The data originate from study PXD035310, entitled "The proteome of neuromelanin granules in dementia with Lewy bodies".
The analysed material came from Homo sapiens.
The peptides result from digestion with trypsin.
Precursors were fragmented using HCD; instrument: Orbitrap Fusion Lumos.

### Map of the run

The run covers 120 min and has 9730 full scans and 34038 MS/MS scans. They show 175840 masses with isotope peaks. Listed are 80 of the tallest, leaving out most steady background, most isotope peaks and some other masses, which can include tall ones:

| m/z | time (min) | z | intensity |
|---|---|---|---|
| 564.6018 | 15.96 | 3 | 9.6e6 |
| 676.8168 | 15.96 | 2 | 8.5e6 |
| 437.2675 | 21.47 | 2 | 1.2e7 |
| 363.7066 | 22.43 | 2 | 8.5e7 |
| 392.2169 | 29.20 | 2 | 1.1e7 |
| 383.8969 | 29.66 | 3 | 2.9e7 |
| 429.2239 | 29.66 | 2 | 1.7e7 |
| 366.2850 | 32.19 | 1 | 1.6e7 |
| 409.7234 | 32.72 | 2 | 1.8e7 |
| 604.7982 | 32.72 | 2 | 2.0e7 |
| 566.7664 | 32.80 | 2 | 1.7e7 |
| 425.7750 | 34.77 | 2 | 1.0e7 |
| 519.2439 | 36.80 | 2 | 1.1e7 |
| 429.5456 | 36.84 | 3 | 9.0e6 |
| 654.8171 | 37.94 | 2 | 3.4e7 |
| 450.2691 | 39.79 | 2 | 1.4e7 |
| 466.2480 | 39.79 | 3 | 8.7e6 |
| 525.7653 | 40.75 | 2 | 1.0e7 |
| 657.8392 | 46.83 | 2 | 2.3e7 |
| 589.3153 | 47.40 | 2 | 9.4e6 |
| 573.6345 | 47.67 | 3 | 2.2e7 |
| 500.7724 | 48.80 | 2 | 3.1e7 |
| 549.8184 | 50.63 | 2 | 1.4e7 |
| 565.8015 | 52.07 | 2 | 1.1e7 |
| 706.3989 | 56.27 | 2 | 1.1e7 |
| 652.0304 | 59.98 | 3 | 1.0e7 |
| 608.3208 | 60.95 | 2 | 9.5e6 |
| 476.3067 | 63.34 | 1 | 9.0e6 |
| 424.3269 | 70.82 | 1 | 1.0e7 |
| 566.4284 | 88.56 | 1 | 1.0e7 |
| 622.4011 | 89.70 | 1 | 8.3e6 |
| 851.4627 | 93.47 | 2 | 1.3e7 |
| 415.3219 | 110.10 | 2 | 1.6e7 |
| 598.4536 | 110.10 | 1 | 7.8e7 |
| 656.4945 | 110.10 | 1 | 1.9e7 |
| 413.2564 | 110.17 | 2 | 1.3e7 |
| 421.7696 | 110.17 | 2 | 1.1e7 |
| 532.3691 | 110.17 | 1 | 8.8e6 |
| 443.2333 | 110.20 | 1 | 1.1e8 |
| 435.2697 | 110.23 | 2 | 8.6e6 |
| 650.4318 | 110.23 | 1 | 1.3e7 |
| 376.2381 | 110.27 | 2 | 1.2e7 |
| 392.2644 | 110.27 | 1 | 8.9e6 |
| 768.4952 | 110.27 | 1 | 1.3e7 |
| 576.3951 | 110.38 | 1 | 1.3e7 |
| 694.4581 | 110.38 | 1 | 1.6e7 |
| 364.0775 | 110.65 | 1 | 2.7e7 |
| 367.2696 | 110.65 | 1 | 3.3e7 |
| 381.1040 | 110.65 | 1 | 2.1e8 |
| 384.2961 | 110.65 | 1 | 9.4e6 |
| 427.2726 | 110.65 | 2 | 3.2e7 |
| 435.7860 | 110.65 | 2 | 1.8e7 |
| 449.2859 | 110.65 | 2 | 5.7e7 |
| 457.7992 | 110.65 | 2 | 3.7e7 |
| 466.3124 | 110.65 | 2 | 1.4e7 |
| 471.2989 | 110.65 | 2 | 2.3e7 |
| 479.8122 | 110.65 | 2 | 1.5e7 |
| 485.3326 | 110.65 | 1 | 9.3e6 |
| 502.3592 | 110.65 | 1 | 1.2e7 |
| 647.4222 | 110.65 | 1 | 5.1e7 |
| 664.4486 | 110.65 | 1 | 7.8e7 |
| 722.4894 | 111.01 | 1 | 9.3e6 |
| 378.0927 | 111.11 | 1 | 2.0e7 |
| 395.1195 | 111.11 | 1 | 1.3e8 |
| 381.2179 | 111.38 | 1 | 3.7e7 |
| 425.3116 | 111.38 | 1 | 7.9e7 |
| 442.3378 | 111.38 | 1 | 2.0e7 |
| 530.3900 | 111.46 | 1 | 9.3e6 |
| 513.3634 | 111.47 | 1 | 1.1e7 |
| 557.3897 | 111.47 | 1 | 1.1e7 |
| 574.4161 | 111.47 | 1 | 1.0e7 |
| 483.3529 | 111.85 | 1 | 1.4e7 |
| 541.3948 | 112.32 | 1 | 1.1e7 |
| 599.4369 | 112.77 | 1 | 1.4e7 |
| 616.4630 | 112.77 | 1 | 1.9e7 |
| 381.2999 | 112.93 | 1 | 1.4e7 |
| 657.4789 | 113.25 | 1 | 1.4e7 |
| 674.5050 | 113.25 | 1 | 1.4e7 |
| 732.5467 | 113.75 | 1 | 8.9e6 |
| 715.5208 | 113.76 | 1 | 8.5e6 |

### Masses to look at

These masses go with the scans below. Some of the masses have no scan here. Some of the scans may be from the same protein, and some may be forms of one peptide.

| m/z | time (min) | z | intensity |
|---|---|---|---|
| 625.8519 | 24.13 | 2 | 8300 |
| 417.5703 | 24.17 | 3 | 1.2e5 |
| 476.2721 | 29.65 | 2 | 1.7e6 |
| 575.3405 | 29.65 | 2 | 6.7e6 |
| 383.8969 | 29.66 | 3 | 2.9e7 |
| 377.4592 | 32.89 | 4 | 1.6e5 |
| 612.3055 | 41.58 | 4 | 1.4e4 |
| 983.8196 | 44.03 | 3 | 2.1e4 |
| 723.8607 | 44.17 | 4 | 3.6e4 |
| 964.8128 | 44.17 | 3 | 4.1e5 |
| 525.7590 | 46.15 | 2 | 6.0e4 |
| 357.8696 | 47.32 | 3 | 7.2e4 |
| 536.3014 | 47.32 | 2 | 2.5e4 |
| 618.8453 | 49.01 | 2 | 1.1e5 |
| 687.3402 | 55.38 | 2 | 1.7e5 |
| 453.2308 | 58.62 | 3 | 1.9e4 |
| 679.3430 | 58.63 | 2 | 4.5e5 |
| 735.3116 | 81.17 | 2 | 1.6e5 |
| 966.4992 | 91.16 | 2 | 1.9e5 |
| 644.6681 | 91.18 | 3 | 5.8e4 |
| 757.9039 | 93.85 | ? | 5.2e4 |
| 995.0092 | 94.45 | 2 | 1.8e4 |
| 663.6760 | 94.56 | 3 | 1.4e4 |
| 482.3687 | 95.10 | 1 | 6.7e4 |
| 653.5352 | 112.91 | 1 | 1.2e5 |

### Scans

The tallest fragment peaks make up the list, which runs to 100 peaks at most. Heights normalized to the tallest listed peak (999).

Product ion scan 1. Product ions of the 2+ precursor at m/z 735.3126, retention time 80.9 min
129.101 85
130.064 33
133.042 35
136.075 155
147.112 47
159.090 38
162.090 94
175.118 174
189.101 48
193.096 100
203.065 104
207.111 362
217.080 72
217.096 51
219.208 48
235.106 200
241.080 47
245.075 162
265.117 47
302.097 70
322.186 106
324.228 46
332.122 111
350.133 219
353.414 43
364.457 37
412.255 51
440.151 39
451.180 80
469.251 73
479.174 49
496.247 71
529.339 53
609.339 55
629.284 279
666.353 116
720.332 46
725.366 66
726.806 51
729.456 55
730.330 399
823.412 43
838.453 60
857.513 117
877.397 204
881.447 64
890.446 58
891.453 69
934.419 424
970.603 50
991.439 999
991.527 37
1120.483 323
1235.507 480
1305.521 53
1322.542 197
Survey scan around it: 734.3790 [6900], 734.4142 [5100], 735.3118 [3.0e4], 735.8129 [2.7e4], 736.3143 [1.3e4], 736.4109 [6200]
Match: FSDEGGFTC[Carbamidomethyl]FFR
ID confidence: very high
Explained peaks: immonium C(cam) at 133.042, y1 at 175.118, SD internal at 203.065, a2 at 207.111, DE-CO internal at 217.080, b2-H2O at 217.096, b2 at 235.106, DE internal at 245.075, DEG internal at 302.097, y2 at 322.186, b3-H2O at 332.122, b3 at 350.133, a4 at 451.180, y3 at 469.251, b4 at 479.174, y4 at 629.284, y5 at 730.330, y6 at 877.397, y7 at 934.419, y8 at 991.439, y9 at 1120.483, y10 at 1235.507, y11-NH3 at 1305.521, y11 at 1322.542

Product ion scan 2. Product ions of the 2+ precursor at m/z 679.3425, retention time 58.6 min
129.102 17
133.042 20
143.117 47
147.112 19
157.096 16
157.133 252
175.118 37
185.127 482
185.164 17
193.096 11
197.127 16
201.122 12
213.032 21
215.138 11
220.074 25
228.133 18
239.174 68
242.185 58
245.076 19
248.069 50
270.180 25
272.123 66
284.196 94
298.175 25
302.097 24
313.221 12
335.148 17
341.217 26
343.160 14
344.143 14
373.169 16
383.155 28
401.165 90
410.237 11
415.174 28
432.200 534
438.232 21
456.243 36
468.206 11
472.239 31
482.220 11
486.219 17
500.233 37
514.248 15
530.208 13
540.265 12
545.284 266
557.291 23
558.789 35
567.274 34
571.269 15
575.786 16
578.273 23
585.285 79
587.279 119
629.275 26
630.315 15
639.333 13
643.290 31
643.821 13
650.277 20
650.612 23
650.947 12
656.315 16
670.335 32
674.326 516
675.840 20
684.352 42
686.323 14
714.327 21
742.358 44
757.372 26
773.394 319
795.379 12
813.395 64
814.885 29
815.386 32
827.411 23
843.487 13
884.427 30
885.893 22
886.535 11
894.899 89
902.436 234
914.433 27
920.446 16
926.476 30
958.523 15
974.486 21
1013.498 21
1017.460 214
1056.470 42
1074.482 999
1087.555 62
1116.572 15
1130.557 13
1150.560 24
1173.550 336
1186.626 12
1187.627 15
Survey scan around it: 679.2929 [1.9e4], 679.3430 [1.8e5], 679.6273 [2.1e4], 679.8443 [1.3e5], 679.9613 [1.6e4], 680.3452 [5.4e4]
Match: ALVGDEVELPC[Carbamidomethyl]R
ID confidence: very high
Explained peaks: VG-CO internal at 129.102, immonium C(cam) at 133.042, VG internal at 157.096, a2 at 157.133, y1 at 175.118, b2 at 185.127, DE internal at 245.076, LVG internal at 270.180, VGD internal at 272.123, b3 at 284.196, GDE internal at 302.097, a4 at 313.221, y2 at 335.148, b4 at 341.217, DEV internal at 344.143, VGDE internal at 401.165, y3-NH3 at 415.174, y3 at 432.200, b5-H2O at 438.232, b5 at 456.243, y8-H2O++ at 500.233, y4 at 545.284, a6 at 557.291, b6-H2O at 567.274, y10-H2O++ at 578.273, b6 at 585.285, y10++ at 587.279, y11++ at 643.821, y5-H2O at 656.315, precursor-H2O++ at 670.335, y5 at 674.326, b7 at 684.352, y6 at 773.394, b8-H2O at 795.379, b8 at 813.395, y7-H2O at 884.427, y7 at 902.436, b9 at 926.476, y8 at 1017.460, y9-H2O at 1056.470, y9 at 1074.482, y10 at 1173.550
Probably co-isolated: SC[Carbamidomethyl]C[Carbamidomethyl]DYSLHVDISEWHK, charge 3, m/z 679.29; its peaks: y1 at 147.112, b2 at 248.069, y5 at 686.323, y7 at 914.433, y8 at 1013.498, y9 at 1150.560

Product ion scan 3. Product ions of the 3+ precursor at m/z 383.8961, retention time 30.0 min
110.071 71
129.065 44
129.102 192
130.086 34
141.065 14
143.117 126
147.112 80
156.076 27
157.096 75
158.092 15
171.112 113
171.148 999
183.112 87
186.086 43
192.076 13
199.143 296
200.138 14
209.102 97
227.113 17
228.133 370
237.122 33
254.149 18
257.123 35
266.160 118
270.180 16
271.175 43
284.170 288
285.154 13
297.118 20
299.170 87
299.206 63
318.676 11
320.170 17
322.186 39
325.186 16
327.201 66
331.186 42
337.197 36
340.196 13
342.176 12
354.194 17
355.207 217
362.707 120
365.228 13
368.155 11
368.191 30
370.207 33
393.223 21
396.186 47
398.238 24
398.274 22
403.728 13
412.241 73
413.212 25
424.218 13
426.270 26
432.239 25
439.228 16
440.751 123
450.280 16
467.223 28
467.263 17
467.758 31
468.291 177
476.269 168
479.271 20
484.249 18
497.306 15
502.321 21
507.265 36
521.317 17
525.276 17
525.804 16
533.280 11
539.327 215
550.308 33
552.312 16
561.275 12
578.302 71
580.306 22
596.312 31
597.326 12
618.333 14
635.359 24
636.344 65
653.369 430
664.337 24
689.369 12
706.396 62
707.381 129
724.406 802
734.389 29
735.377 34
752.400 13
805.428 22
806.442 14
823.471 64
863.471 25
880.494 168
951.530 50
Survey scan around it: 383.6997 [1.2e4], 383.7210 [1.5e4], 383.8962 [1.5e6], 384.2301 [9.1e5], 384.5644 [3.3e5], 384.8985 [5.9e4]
Match: VVAGVANALAHK
ID confidence: very high
Explained peaks: immonium H at 110.071, AG internal at 129.065, y1-H2O at 129.102, y1-NH3 at 130.086, VA-CO internal at 143.117, y1 at 147.112, GV internal at 157.096, AN-CO internal at 158.092, VA internal at 171.112, a2 at 171.148, AN internal at 186.086, b2 at 199.143, AH internal at 209.102, VAG internal at 228.133, ANA internal at 257.123, y2-H2O at 266.160, b3 at 270.180, y2 at 284.170, VAN internal at 285.154, NAL internal at 299.170, a4 at 299.206, y6-NH3++ at 318.676, LAH internal at 322.186, b4 at 327.201, y3-H2O at 337.197, GVAN internal at 342.176, y7-NH3++ at 354.194, y3 at 355.207, y7++ at 362.707, ANAL internal at 370.207, ALAH internal at 393.223, a5 at 398.274, y8-NH3++ at 403.728, y8++ at 412.241, b5 at 426.270, y9-NH3++ at 432.239, y9++ at 440.751, y4-H2O at 450.280, y10-NH3++ at 467.758, y4 at 468.291, y10++ at 476.269, b6 at 497.306, y11++ at 525.804, y5 at 539.327, y6-NH3 at 636.344, y6 at 653.369, y7-NH3 at 707.381, y7 at 724.406, y8-NH3 at 806.442, y8 at 823.471, y9-NH3 at 863.471, y9 at 880.494, y10 at 951.530

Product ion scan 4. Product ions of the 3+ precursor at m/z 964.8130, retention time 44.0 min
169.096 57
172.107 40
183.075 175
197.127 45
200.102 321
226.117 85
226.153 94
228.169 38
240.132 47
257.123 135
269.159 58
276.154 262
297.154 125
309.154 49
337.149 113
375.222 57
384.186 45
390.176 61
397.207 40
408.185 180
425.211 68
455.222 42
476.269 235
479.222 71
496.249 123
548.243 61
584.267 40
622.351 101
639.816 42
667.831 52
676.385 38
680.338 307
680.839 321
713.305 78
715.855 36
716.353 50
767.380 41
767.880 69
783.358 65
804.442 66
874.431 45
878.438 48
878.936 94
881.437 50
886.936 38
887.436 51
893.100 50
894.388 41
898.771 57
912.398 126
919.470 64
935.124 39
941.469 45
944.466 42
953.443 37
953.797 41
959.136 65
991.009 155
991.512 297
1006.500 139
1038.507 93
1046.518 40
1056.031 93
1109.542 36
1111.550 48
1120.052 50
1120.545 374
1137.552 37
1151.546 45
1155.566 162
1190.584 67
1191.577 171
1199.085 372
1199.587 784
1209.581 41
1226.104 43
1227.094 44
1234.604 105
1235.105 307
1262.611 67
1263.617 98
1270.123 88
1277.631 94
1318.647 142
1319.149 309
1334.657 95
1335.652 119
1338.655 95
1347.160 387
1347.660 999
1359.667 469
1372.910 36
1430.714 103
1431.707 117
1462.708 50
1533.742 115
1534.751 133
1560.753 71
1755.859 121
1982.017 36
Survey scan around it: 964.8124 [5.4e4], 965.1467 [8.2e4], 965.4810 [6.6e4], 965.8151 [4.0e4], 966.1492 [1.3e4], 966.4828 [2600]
Match: AQGPAASAEEPKPVEAPAANSDQTVTVKE
ID confidence: very high
Explained peaks: PA internal at 169.096, a2 at 172.107, b2-NH3 at 183.075, PV internal at 197.127, b2 at 200.102, GPA internal at 226.117, PK internal at 226.153, VK internal at 228.169, PAA internal at 240.132, b3 at 257.123, y2 at 276.154, GPAA internal at 297.154, b4-NH3 at 337.149, y3 at 375.222, PVEA internal at 397.207, b5-NH3 at 408.185, b5 at 425.211, y4 at 476.269, b6-NH3 at 479.222, b6 at 496.249, PKPVEA internal at 622.351, y6 at 676.385, y13++ at 680.338, y13++ M+1 at 680.839, y14++ at 715.855, y14++ M+1 at 716.353, b16++ at 767.380, b16++ M+1 at 767.880, b9 at 783.358, y7 at 804.442, y17++ at 878.438, y17++ M+1 at 878.936, b19++ at 886.936, b19++ M+1 at 887.436, b10-H2O at 894.388, b10 at 912.398, y8 at 919.470, precursor-NH3+++ at 959.136, y19++ at 991.009, y19++ M+1 at 991.512, y9 at 1006.500, y20-H2O++ at 1046.518, y21++ at 1120.052, y10 at 1120.545, b12 at 1137.552, y22++ at 1155.566, y11 at 1191.577, y23++ at 1199.085, y23++ M+1 at 1199.587, b13 at 1234.604, y12 at 1262.611, y12 M+1 at 1263.617, y25++ at 1270.123, y26++ at 1318.647, y26++ M+1 at 1319.149, y27-NH3++ at 1338.655, y27++ at 1347.160, y27++ M+1 at 1347.660, y13 at 1359.667, y14 at 1430.714, y14 M+1 at 1431.707, b15 at 1462.708, b16 at 1533.742, b16 M+1 at 1534.751, y17 at 1755.859

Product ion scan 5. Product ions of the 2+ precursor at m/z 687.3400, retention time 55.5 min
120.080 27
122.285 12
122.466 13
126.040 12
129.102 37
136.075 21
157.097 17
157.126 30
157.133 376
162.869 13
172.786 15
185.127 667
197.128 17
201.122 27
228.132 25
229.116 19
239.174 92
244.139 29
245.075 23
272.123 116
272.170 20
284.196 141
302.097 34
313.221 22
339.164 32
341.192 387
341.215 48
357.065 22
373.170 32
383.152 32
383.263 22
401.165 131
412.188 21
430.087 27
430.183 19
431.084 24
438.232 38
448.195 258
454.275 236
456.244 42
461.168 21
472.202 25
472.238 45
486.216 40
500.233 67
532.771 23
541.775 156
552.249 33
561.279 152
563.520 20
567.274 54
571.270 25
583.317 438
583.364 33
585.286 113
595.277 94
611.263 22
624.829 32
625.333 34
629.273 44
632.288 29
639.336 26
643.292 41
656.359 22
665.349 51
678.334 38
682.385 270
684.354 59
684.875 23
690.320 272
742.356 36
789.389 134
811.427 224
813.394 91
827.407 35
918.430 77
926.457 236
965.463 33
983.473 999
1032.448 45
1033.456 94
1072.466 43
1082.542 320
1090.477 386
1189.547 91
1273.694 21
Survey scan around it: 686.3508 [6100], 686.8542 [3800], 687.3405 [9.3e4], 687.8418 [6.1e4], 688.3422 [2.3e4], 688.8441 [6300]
Compared with scan 2, the neutral mass is about 16.00 Da heavier. Recurring here: scan 2's b2, b3, b4, b5, b6, b7 and b8. Moved by the same mass: scan 2's y3 to 448.195, y4 to 561.279, y5 to 690.320, y6 to 789.389, y7 to 918.430.
Match: ALVGDEVELP[Oxidation]C[Carbamidomethyl]R
ID confidence: moderate
Explained peaks: a2 at 157.133, b2 at 185.127, VGD internal at 272.123, b3 at 284.196, GDE internal at 302.097, a4 at 313.221, b4 at 341.215, VGDE internal at 401.165, y3-H2O at 430.183, b5-H2O at 438.232, y3 at 448.195, b5 at 456.244, y4 at 561.279, b6-H2O at 567.274, b6 at 585.286, y10++ at 595.277, a7 at 656.359, precursor-H2O++ at 678.334, b7 at 684.354, y5 at 690.320, y6 at 789.389, b8 at 813.394, y7 at 918.430, y8 at 1033.456, y9-H2O at 1072.466, y9 at 1090.477, y10 at 1189.547

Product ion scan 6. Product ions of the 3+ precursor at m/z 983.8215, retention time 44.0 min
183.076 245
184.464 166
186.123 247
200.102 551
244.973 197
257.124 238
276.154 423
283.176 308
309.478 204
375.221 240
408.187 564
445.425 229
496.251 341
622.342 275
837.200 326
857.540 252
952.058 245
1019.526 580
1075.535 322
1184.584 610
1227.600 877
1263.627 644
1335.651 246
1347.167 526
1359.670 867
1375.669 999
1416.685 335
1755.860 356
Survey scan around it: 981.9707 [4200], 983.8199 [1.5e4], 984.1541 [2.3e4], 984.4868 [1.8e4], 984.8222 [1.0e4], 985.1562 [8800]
Match: AQGPAASAEEPK[Carbamidomethyl]PVEAPAANSDQTVTVKE
ID confidence: very low
Close rivals: AQGPAASAEEPKPVE[Carbamidomethyl]APAANSDQTVTVKE [very low]
Explained peaks, taking the likeliest candidate: b2-NH3 at 183.076, b2 at 200.102, b3 at 257.124, y2 at 276.154, PK[Carbamidomethyl] internal at 283.176, y3 at 375.221, b5-NH3 at 408.187, b6 at 496.251, y19++ at 1019.526, y20-NH3++ at 1075.535, y23++ at 1227.600, y26++ at 1347.167, y13 at 1359.670, y27++ at 1375.669, y17 at 1755.860

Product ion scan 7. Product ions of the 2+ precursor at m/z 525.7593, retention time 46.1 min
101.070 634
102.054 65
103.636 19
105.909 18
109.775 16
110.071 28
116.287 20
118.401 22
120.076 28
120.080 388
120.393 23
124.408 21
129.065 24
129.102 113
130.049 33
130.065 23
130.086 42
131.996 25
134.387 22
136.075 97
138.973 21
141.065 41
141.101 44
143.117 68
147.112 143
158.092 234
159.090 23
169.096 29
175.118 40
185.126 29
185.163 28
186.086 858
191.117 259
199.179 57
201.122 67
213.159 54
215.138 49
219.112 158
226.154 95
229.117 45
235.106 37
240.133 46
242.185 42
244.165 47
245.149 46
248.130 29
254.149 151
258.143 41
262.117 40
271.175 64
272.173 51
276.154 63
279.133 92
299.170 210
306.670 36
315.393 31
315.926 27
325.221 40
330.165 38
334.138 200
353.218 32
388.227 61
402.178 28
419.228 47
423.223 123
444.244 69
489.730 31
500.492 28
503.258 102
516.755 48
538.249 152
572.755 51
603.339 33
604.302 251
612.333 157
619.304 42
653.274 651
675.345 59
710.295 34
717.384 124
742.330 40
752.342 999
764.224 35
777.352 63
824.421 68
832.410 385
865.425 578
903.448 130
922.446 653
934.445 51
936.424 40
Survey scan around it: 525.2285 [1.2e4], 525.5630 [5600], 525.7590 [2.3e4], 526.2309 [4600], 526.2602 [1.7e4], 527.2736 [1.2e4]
Match: [Carbamidomethyl]-AGLVDDFEK
ID confidence: high
Explained peaks: a1 at 101.070, immonium E at 102.054, immonium F at 120.080, b1 at 129.065, y1-H2O at 129.102, y1-NH3 at 130.086, y1 at 147.112, a2 at 158.092, LV-CO internal at 185.163, b2 at 186.086, LV internal at 213.159, y2-H2O at 258.143, a3 at 271.175, y2 at 276.154, b3 at 299.170, y3 at 423.223, precursor-H2O++ at 516.755, y4 at 538.249, y5 at 653.274, y6 at 752.342, y7 at 865.425, y8 at 922.446

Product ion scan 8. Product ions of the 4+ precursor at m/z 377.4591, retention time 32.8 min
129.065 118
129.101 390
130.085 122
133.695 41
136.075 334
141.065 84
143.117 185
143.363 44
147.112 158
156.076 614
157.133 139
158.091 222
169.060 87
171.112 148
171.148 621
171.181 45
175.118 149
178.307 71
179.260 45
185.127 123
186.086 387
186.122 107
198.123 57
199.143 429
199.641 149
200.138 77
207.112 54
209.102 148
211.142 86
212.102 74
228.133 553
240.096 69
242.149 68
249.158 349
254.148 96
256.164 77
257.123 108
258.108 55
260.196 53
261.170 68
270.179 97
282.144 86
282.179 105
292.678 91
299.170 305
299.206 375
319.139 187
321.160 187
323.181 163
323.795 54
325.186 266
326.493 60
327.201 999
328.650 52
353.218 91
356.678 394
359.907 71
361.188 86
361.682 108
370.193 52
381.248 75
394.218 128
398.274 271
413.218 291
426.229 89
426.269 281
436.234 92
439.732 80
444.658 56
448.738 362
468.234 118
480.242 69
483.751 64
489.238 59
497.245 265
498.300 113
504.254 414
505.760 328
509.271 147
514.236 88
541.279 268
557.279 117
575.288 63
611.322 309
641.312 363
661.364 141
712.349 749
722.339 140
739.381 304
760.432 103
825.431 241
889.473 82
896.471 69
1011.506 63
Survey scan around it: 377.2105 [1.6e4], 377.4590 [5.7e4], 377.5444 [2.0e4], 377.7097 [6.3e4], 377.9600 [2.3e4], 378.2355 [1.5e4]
Relative to scan 3, this peptide measures about 357.14 Da heavier. Shared peaks include that scan's b2, b3, b4 and b5. Shifted by that mass: scan 3's y1 to 504.254 (y3 here), y2 to 641.312 (y4 here), y3 to 712.349 (y5 here), y4 to 825.431 (y6 here), y5 to 896.471 (y7 here).
Match: VVAGVANALAHK[Carbamidomethyl]YH
ID confidence: moderate
Close rivals: VVAGVANALAH[Carbamidomethyl]KYH [very low]
Explained peaks, taking the likeliest candidate: AG internal at 129.065, immonium Y at 136.075, VA-CO internal at 143.117, y1 at 156.076, AL-CO internal at 157.133, AN-CO internal at 158.091, VA internal at 171.112, a2 at 171.148, AL internal at 185.127, AN internal at 186.086, b2 at 199.143, AH internal at 209.102, VAG internal at 228.133, ALA internal at 256.164, ANA internal at 257.123, b3 at 270.179, NAL internal at 299.170, a4 at 299.206, y2 at 319.139, y4++ at 321.160, HK[Carbamidomethyl] internal at 323.181, b4 at 327.201, y5++ at 356.678, y9+++ at 361.188, AHK[Carbamidomethyl] internal at 394.218, a5 at 398.274, y6++ at 413.218, b5 at 426.269, y7++ at 448.738, y8-NH3++ at 497.245, y3 at 504.254, y8++ at 505.760, y9++ at 541.279, AHK[Carbamidomethyl]Y internal at 557.279, y4 at 641.312, y5 at 712.349, y6 at 825.431, y7 at 896.471

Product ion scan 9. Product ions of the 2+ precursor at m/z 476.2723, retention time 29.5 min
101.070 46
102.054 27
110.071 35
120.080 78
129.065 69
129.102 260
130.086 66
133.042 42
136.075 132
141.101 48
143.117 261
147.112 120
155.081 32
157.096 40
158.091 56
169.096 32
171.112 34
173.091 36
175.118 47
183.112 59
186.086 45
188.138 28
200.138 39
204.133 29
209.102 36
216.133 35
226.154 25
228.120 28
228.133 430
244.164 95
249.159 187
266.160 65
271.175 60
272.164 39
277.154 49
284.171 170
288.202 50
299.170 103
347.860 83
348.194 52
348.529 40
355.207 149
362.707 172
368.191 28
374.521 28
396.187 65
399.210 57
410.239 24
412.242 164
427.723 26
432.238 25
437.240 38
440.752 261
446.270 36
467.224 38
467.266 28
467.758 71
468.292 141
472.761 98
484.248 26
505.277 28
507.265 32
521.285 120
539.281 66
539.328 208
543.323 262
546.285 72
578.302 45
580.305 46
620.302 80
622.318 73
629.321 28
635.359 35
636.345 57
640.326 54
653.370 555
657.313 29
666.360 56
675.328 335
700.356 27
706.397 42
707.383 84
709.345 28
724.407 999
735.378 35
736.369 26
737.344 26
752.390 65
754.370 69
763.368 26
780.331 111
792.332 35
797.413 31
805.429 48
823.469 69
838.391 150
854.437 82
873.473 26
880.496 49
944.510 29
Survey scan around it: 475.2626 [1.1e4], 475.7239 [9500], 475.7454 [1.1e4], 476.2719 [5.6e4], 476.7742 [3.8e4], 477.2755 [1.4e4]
Compared with scan 3, this peptide measures about 198.14 Da lighter. The two peak together, so the shorter may have broken off the longer in the ion source. Shared peaks include scan 3's y5, y6, y7, y7++, y8, y8++, y9 and y9++. Moved by the same mass: scan 3's b4 to 129.065 (b2 here), b5 to 228.133 (b3 here), b6 to 299.170 (b4 here).
Match: AGVANALAHK
ID confidence: very high
Explained peaks: a2 at 101.070, immonium H at 110.071, b2 at 129.065, y1-H2O at 129.102, y1-NH3 at 130.086, VA-CO internal at 143.117, y1 at 147.112, GV internal at 157.096, AN-CO internal at 158.091, VA internal at 171.112, AN internal at 186.086, a3 at 200.138, AH internal at 209.102, b3 at 228.133, y2-H2O at 266.160, a4 at 271.175, y2 at 284.171, b4 at 299.170, y3 at 355.207, y7++ at 362.707, b5-NH3 at 396.187, y8++ at 412.242, y9-NH3++ at 432.238, y9++ at 440.752, b6-NH3 at 467.224, precursor-H2O++ at 467.266, precursor-NH3++ at 467.758, y4 at 468.292, b6 at 484.248, y5 at 539.328, b7-NH3 at 580.305, y6-NH3 at 636.345, y6 at 653.370, y7-NH3 at 707.383, y7 at 724.407, b9 at 805.429, y8 at 823.469, y9 at 880.496

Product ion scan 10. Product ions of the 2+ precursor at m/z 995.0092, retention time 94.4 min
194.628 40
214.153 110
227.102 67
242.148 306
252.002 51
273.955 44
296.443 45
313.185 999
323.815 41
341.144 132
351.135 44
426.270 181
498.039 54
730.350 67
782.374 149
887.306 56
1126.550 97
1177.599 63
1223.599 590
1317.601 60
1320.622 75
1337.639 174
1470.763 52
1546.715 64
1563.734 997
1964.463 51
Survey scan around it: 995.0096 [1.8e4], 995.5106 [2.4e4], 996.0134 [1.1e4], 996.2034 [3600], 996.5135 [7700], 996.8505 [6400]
Match: [Carbamidomethyl]-LAALPENPPAIDWAYYK
ID confidence: low
Explained peaks: a2 at 214.153, PE internal at 227.102, b2 at 242.148, b3 at 313.185, PEN internal at 341.144, b4 at 426.270, y5 at 730.350, y13++ at 782.374, y9 at 1126.550, y10 at 1223.599, y11-NH3 at 1320.622, y11 at 1337.639, y13-NH3 at 1546.715, y13 at 1563.734

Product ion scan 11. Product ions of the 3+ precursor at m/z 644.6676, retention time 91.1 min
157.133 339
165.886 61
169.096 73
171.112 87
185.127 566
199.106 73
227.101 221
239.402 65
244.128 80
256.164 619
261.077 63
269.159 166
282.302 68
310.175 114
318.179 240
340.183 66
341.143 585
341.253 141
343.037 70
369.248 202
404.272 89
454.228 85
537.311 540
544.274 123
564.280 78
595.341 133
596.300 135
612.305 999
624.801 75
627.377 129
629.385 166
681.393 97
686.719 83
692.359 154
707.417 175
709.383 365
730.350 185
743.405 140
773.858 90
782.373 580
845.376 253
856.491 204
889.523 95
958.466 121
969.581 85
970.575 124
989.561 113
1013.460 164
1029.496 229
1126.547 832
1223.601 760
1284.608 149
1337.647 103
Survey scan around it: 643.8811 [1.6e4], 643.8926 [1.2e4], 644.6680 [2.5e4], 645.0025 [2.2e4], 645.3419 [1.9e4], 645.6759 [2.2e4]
Match: LAALPENPPAIDWAYYK
ID confidence: very high
Explained peaks: a2 at 157.133, PA internal at 169.096, b2 at 185.127, PE-CO internal at 199.106, PE internal at 227.101, b3 at 256.164, y2 at 310.175, LPE internal at 340.183, PEN internal at 341.143, a4 at 341.253, b4 at 369.248, LPEN internal at 454.228, y4 at 544.274, b6 at 595.341, y10++ at 612.305, a7 at 681.393, b7-NH3 at 692.359, b7 at 709.383, y5 at 730.350, y13-NH3++ at 773.858, y13++ at 782.373, y6 at 845.376, y7 at 958.466, y8 at 1029.496, y9 at 1126.547, y10 at 1223.601, y11 at 1337.647
Probably co-isolated: DNHLLGTFDLTGIPPAPR, charge 3, m/z 645.34; its peaks: y5 at 537.311, y7 at 707.417, b9 at 1013.460, b12 at 1284.608

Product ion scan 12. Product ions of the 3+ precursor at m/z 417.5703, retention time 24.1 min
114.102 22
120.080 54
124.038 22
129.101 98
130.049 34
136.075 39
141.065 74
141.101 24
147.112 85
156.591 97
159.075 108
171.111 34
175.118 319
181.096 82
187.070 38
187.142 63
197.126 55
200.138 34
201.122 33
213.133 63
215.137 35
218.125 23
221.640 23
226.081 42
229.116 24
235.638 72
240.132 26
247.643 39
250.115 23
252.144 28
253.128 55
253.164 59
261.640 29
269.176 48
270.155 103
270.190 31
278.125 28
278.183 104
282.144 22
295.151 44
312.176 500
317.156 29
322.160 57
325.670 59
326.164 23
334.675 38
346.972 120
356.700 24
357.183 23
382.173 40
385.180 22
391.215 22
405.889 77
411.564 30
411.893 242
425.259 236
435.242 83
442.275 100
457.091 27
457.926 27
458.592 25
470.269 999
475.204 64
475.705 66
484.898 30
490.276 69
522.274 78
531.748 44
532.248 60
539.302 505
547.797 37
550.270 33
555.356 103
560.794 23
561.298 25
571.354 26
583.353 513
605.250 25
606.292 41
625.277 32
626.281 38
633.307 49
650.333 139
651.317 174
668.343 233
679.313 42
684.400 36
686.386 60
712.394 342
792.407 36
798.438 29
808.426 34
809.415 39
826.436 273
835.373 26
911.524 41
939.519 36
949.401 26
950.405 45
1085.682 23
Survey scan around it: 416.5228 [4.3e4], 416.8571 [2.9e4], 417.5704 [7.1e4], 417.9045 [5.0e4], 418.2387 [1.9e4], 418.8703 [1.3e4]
Match: LRAEIENLHR
ID confidence: very high
Explained peaks: y2++ at 156.591, y1 at 175.118, y3++ at 213.133, b4++ at 235.638, b2-NH3 at 253.164, y4-NH3++ at 261.640, y4++ at 270.155, b2 at 270.190, y2-NH3 at 295.151, y2 at 312.176, y5-H2O++ at 325.670, y5-NH3++ at 326.164, y5++ at 334.675, b6++ at 356.700, RAE internal at 357.183, y6++ at 391.215, precursor-H2O+++ at 411.564, precursor-NH3+++ at 411.893, y3 at 425.259, a4 at 442.275, b4 at 470.269, y4-NH3 at 522.274, y4 at 539.302, a5 at 555.356, y9-NH3++ at 560.794, y9-NH3++ M+1 at 561.298, b5 at 583.353, y5-H2O at 650.333, y5-NH3 at 651.317, y5 at 668.343, a6 at 684.400, b6 at 712.394, a7 at 798.438, b7-H2O at 808.426, b7-NH3 at 809.415, b7 at 826.436, a8 at 911.524, b8 at 939.519

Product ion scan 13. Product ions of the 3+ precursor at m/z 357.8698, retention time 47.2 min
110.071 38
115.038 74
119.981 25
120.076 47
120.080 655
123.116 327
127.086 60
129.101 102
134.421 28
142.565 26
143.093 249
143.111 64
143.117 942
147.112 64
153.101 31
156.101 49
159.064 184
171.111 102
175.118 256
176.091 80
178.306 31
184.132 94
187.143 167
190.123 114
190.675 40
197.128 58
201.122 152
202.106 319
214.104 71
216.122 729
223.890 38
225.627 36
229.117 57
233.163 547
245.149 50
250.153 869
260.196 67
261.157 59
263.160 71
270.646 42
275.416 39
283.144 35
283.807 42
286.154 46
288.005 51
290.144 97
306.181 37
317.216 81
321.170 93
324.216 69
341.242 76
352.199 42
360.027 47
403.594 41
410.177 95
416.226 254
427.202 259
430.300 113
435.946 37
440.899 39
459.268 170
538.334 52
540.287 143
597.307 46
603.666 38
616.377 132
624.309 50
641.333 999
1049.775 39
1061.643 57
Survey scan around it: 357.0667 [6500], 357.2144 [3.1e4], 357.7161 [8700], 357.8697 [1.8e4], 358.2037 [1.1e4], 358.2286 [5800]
Match: GLFITIHDR
ID confidence: very high
Explained peaks: immonium H at 110.071, immonium F at 120.080, a2 at 143.117, b2-H2O at 153.101, b2 at 171.111, y1 at 175.118, y3++ at 214.104, y4++ at 270.646, y2 at 290.144, y5++ at 321.170, TIH internal at 352.199, y3-NH3 at 410.177, y3 at 427.202, y4 at 540.287, y5-NH3 at 624.309, y5 at 641.333

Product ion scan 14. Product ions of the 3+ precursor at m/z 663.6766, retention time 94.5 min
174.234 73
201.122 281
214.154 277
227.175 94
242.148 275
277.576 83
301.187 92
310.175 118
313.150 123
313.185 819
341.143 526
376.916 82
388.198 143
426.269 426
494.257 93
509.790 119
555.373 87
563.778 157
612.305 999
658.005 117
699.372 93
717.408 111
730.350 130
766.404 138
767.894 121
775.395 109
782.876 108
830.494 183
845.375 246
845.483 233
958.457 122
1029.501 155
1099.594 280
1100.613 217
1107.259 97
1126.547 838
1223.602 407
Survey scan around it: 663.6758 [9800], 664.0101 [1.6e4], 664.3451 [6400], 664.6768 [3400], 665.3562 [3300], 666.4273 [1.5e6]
Against scan 11, this peptide measures about 57.03 Da heavier. Recurring here: scan 11's y2, y5, y6, y7, y8, y9, y10 and y10++. Shifted by that mass: that scan's b2 to 242.148, b3 to 313.185, b4 to 426.269, b7 to 766.404.
Match: [Carbamidomethyl]-LAALPENPPAIDWAYYK
ID confidence: moderate
Explained peaks: a2 at 214.154, b2 at 242.148, y2 at 310.175, b3 at 313.185, PEN internal at 341.143, b4 at 426.269, PPAID internal at 494.257, y9++ at 563.778, y10++ at 612.305, y5 at 730.350, b7 at 766.404, y6 at 845.375, y7 at 958.457, y8 at 1029.501, y9 at 1126.547, y10 at 1223.602

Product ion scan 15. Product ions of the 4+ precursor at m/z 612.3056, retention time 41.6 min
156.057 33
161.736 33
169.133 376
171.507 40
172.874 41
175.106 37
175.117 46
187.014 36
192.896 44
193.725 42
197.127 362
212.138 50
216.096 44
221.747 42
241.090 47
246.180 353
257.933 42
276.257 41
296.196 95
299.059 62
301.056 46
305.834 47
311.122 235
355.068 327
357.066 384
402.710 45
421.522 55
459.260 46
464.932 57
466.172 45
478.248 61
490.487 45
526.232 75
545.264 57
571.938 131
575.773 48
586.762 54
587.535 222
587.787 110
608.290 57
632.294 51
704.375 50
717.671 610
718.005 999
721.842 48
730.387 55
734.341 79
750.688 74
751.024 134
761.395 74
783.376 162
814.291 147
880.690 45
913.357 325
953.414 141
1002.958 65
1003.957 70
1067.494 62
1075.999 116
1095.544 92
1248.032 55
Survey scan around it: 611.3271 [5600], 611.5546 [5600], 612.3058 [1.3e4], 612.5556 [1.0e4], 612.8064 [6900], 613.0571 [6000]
Match: unidentified

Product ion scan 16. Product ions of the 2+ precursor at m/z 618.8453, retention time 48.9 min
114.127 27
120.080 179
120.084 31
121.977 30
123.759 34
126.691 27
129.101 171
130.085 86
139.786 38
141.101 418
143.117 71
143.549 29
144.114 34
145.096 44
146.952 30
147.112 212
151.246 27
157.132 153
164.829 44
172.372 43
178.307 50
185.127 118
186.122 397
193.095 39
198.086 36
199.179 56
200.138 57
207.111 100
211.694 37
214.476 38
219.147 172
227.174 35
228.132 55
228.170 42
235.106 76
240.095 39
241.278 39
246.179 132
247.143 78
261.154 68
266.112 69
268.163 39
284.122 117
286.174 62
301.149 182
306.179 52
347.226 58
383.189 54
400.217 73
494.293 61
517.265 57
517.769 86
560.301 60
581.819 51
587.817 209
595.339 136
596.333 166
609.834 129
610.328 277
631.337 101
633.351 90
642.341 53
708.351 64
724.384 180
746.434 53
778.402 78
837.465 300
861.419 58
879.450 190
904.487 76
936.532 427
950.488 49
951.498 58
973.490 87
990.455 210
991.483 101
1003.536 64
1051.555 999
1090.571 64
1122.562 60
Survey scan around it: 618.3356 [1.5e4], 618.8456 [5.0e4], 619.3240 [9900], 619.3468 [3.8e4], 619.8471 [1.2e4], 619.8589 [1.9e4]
Match: [Carbamidomethyl]-KDVLETFTVK
ID confidence: moderate
Close rivals: K[Carbamidomethyl]DVLETFTVK [very low]
Explained peaks, taking the likeliest candidate: immonium F at 120.080, y1-H2O at 129.101, y1-NH3 at 130.085, y1 at 147.112, b1 at 186.122, y2-H2O at 228.170, y2 at 246.179, b2-NH3 at 284.122, b2 at 301.149, y3 at 347.226, b3-NH3 at 383.189, b3 at 400.217, y4 at 494.293, y9-NH3++ at 517.769, y5 at 595.339, precursor-H2O++ at 609.834, precursor-NH3++ at 610.328, b5 at 642.341, y6 at 724.384, y7 at 837.465, y8 at 936.532, b8-H2O at 973.490, y9 at 1051.555, b9 at 1090.571

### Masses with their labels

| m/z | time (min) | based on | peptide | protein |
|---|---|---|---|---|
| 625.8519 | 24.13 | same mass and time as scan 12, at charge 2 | LRAEIENLHR | MOG |
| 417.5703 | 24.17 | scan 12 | LRAEIENLHR | MOG |
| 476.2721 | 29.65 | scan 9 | AGVANALAHK | HBB (or a close relative) |
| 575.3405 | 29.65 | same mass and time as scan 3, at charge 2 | VVAGVANALAHK | HBB (or a close relative) |
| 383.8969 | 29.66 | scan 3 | VVAGVANALAHK | HBB (or a close relative) |
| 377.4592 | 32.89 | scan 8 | VVAGVANALAHK[Carbamidomethyl]YH (site uncertain) | HBB (or a close relative) |
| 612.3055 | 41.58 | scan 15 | unlabelled | - |
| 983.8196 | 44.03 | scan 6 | AQGPAASAEEPK[Carbamidomethyl]PVEAPAANSDQTVTVKE (only a guess) | BASP1, if the peptide is right |
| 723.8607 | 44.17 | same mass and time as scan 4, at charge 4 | AQGPAASAEEPKPVEAPAANSDQTVTVKE | BASP1 |
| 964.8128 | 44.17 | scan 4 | AQGPAASAEEPKPVEAPAANSDQTVTVKE | BASP1 |
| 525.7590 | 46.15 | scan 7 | [Carbamidomethyl]-AGLVDDFEK | ATP5PD |
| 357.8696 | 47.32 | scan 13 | GLFITIHDR | ME1 |
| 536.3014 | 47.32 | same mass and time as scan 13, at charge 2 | GLFITIHDR | ME1 |
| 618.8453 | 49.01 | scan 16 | [Carbamidomethyl]-KDVLETFTVK (site uncertain) | CD9 |
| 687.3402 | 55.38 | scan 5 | ALVGDEVELP[Oxidation]C[Carbamidomethyl]R (uncertain) | MOG, if the peptide is right |
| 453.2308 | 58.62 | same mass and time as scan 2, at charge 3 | ALVGDEVELPC[Carbamidomethyl]R | MOG |
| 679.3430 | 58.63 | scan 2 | ALVGDEVELPC[Carbamidomethyl]R | MOG |
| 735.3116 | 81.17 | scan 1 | FSDEGGFTC[Carbamidomethyl]FFR | MOG |
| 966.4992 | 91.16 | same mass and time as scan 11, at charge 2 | LAALPENPPAIDWAYYK | ATP5PD |
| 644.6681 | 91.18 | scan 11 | LAALPENPPAIDWAYYK | ATP5PD |
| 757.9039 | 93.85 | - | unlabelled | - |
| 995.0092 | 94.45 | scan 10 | [Carbamidomethyl]-LAALPENPPAIDWAYYK (only a guess) | ATP5PD, if the peptide is right |
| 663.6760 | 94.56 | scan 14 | [Carbamidomethyl]-LAALPENPPAIDWAYYK (uncertain) | ATP5PD, if the peptide is right |
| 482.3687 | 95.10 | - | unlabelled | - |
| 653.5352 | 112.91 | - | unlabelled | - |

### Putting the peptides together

- Scans 1, 2 and 12: 3 peptides of Myelin-oligodendrocyte glycoprotein (MOG, Q16653). These scans cover residues 43-54, 119-130 and 186-195 of its 247 residues. Scan 5 may belong here too.
- Scans 3, 8 and 9: 3 peptides of Hemoglobin subunit beta (HBB, P68871). These scans cover residues 134-147 of its 147 residues. Each could also come from a close relative.
- Scans 7 and 11: 2 peptides of ATP synthase peripheral stalk subunit d, mitochondrial (ATP5PD, O75947). These scans cover residues 42-58 and 64-72 of its 161 residues. Scans 10 and 14 may belong here too.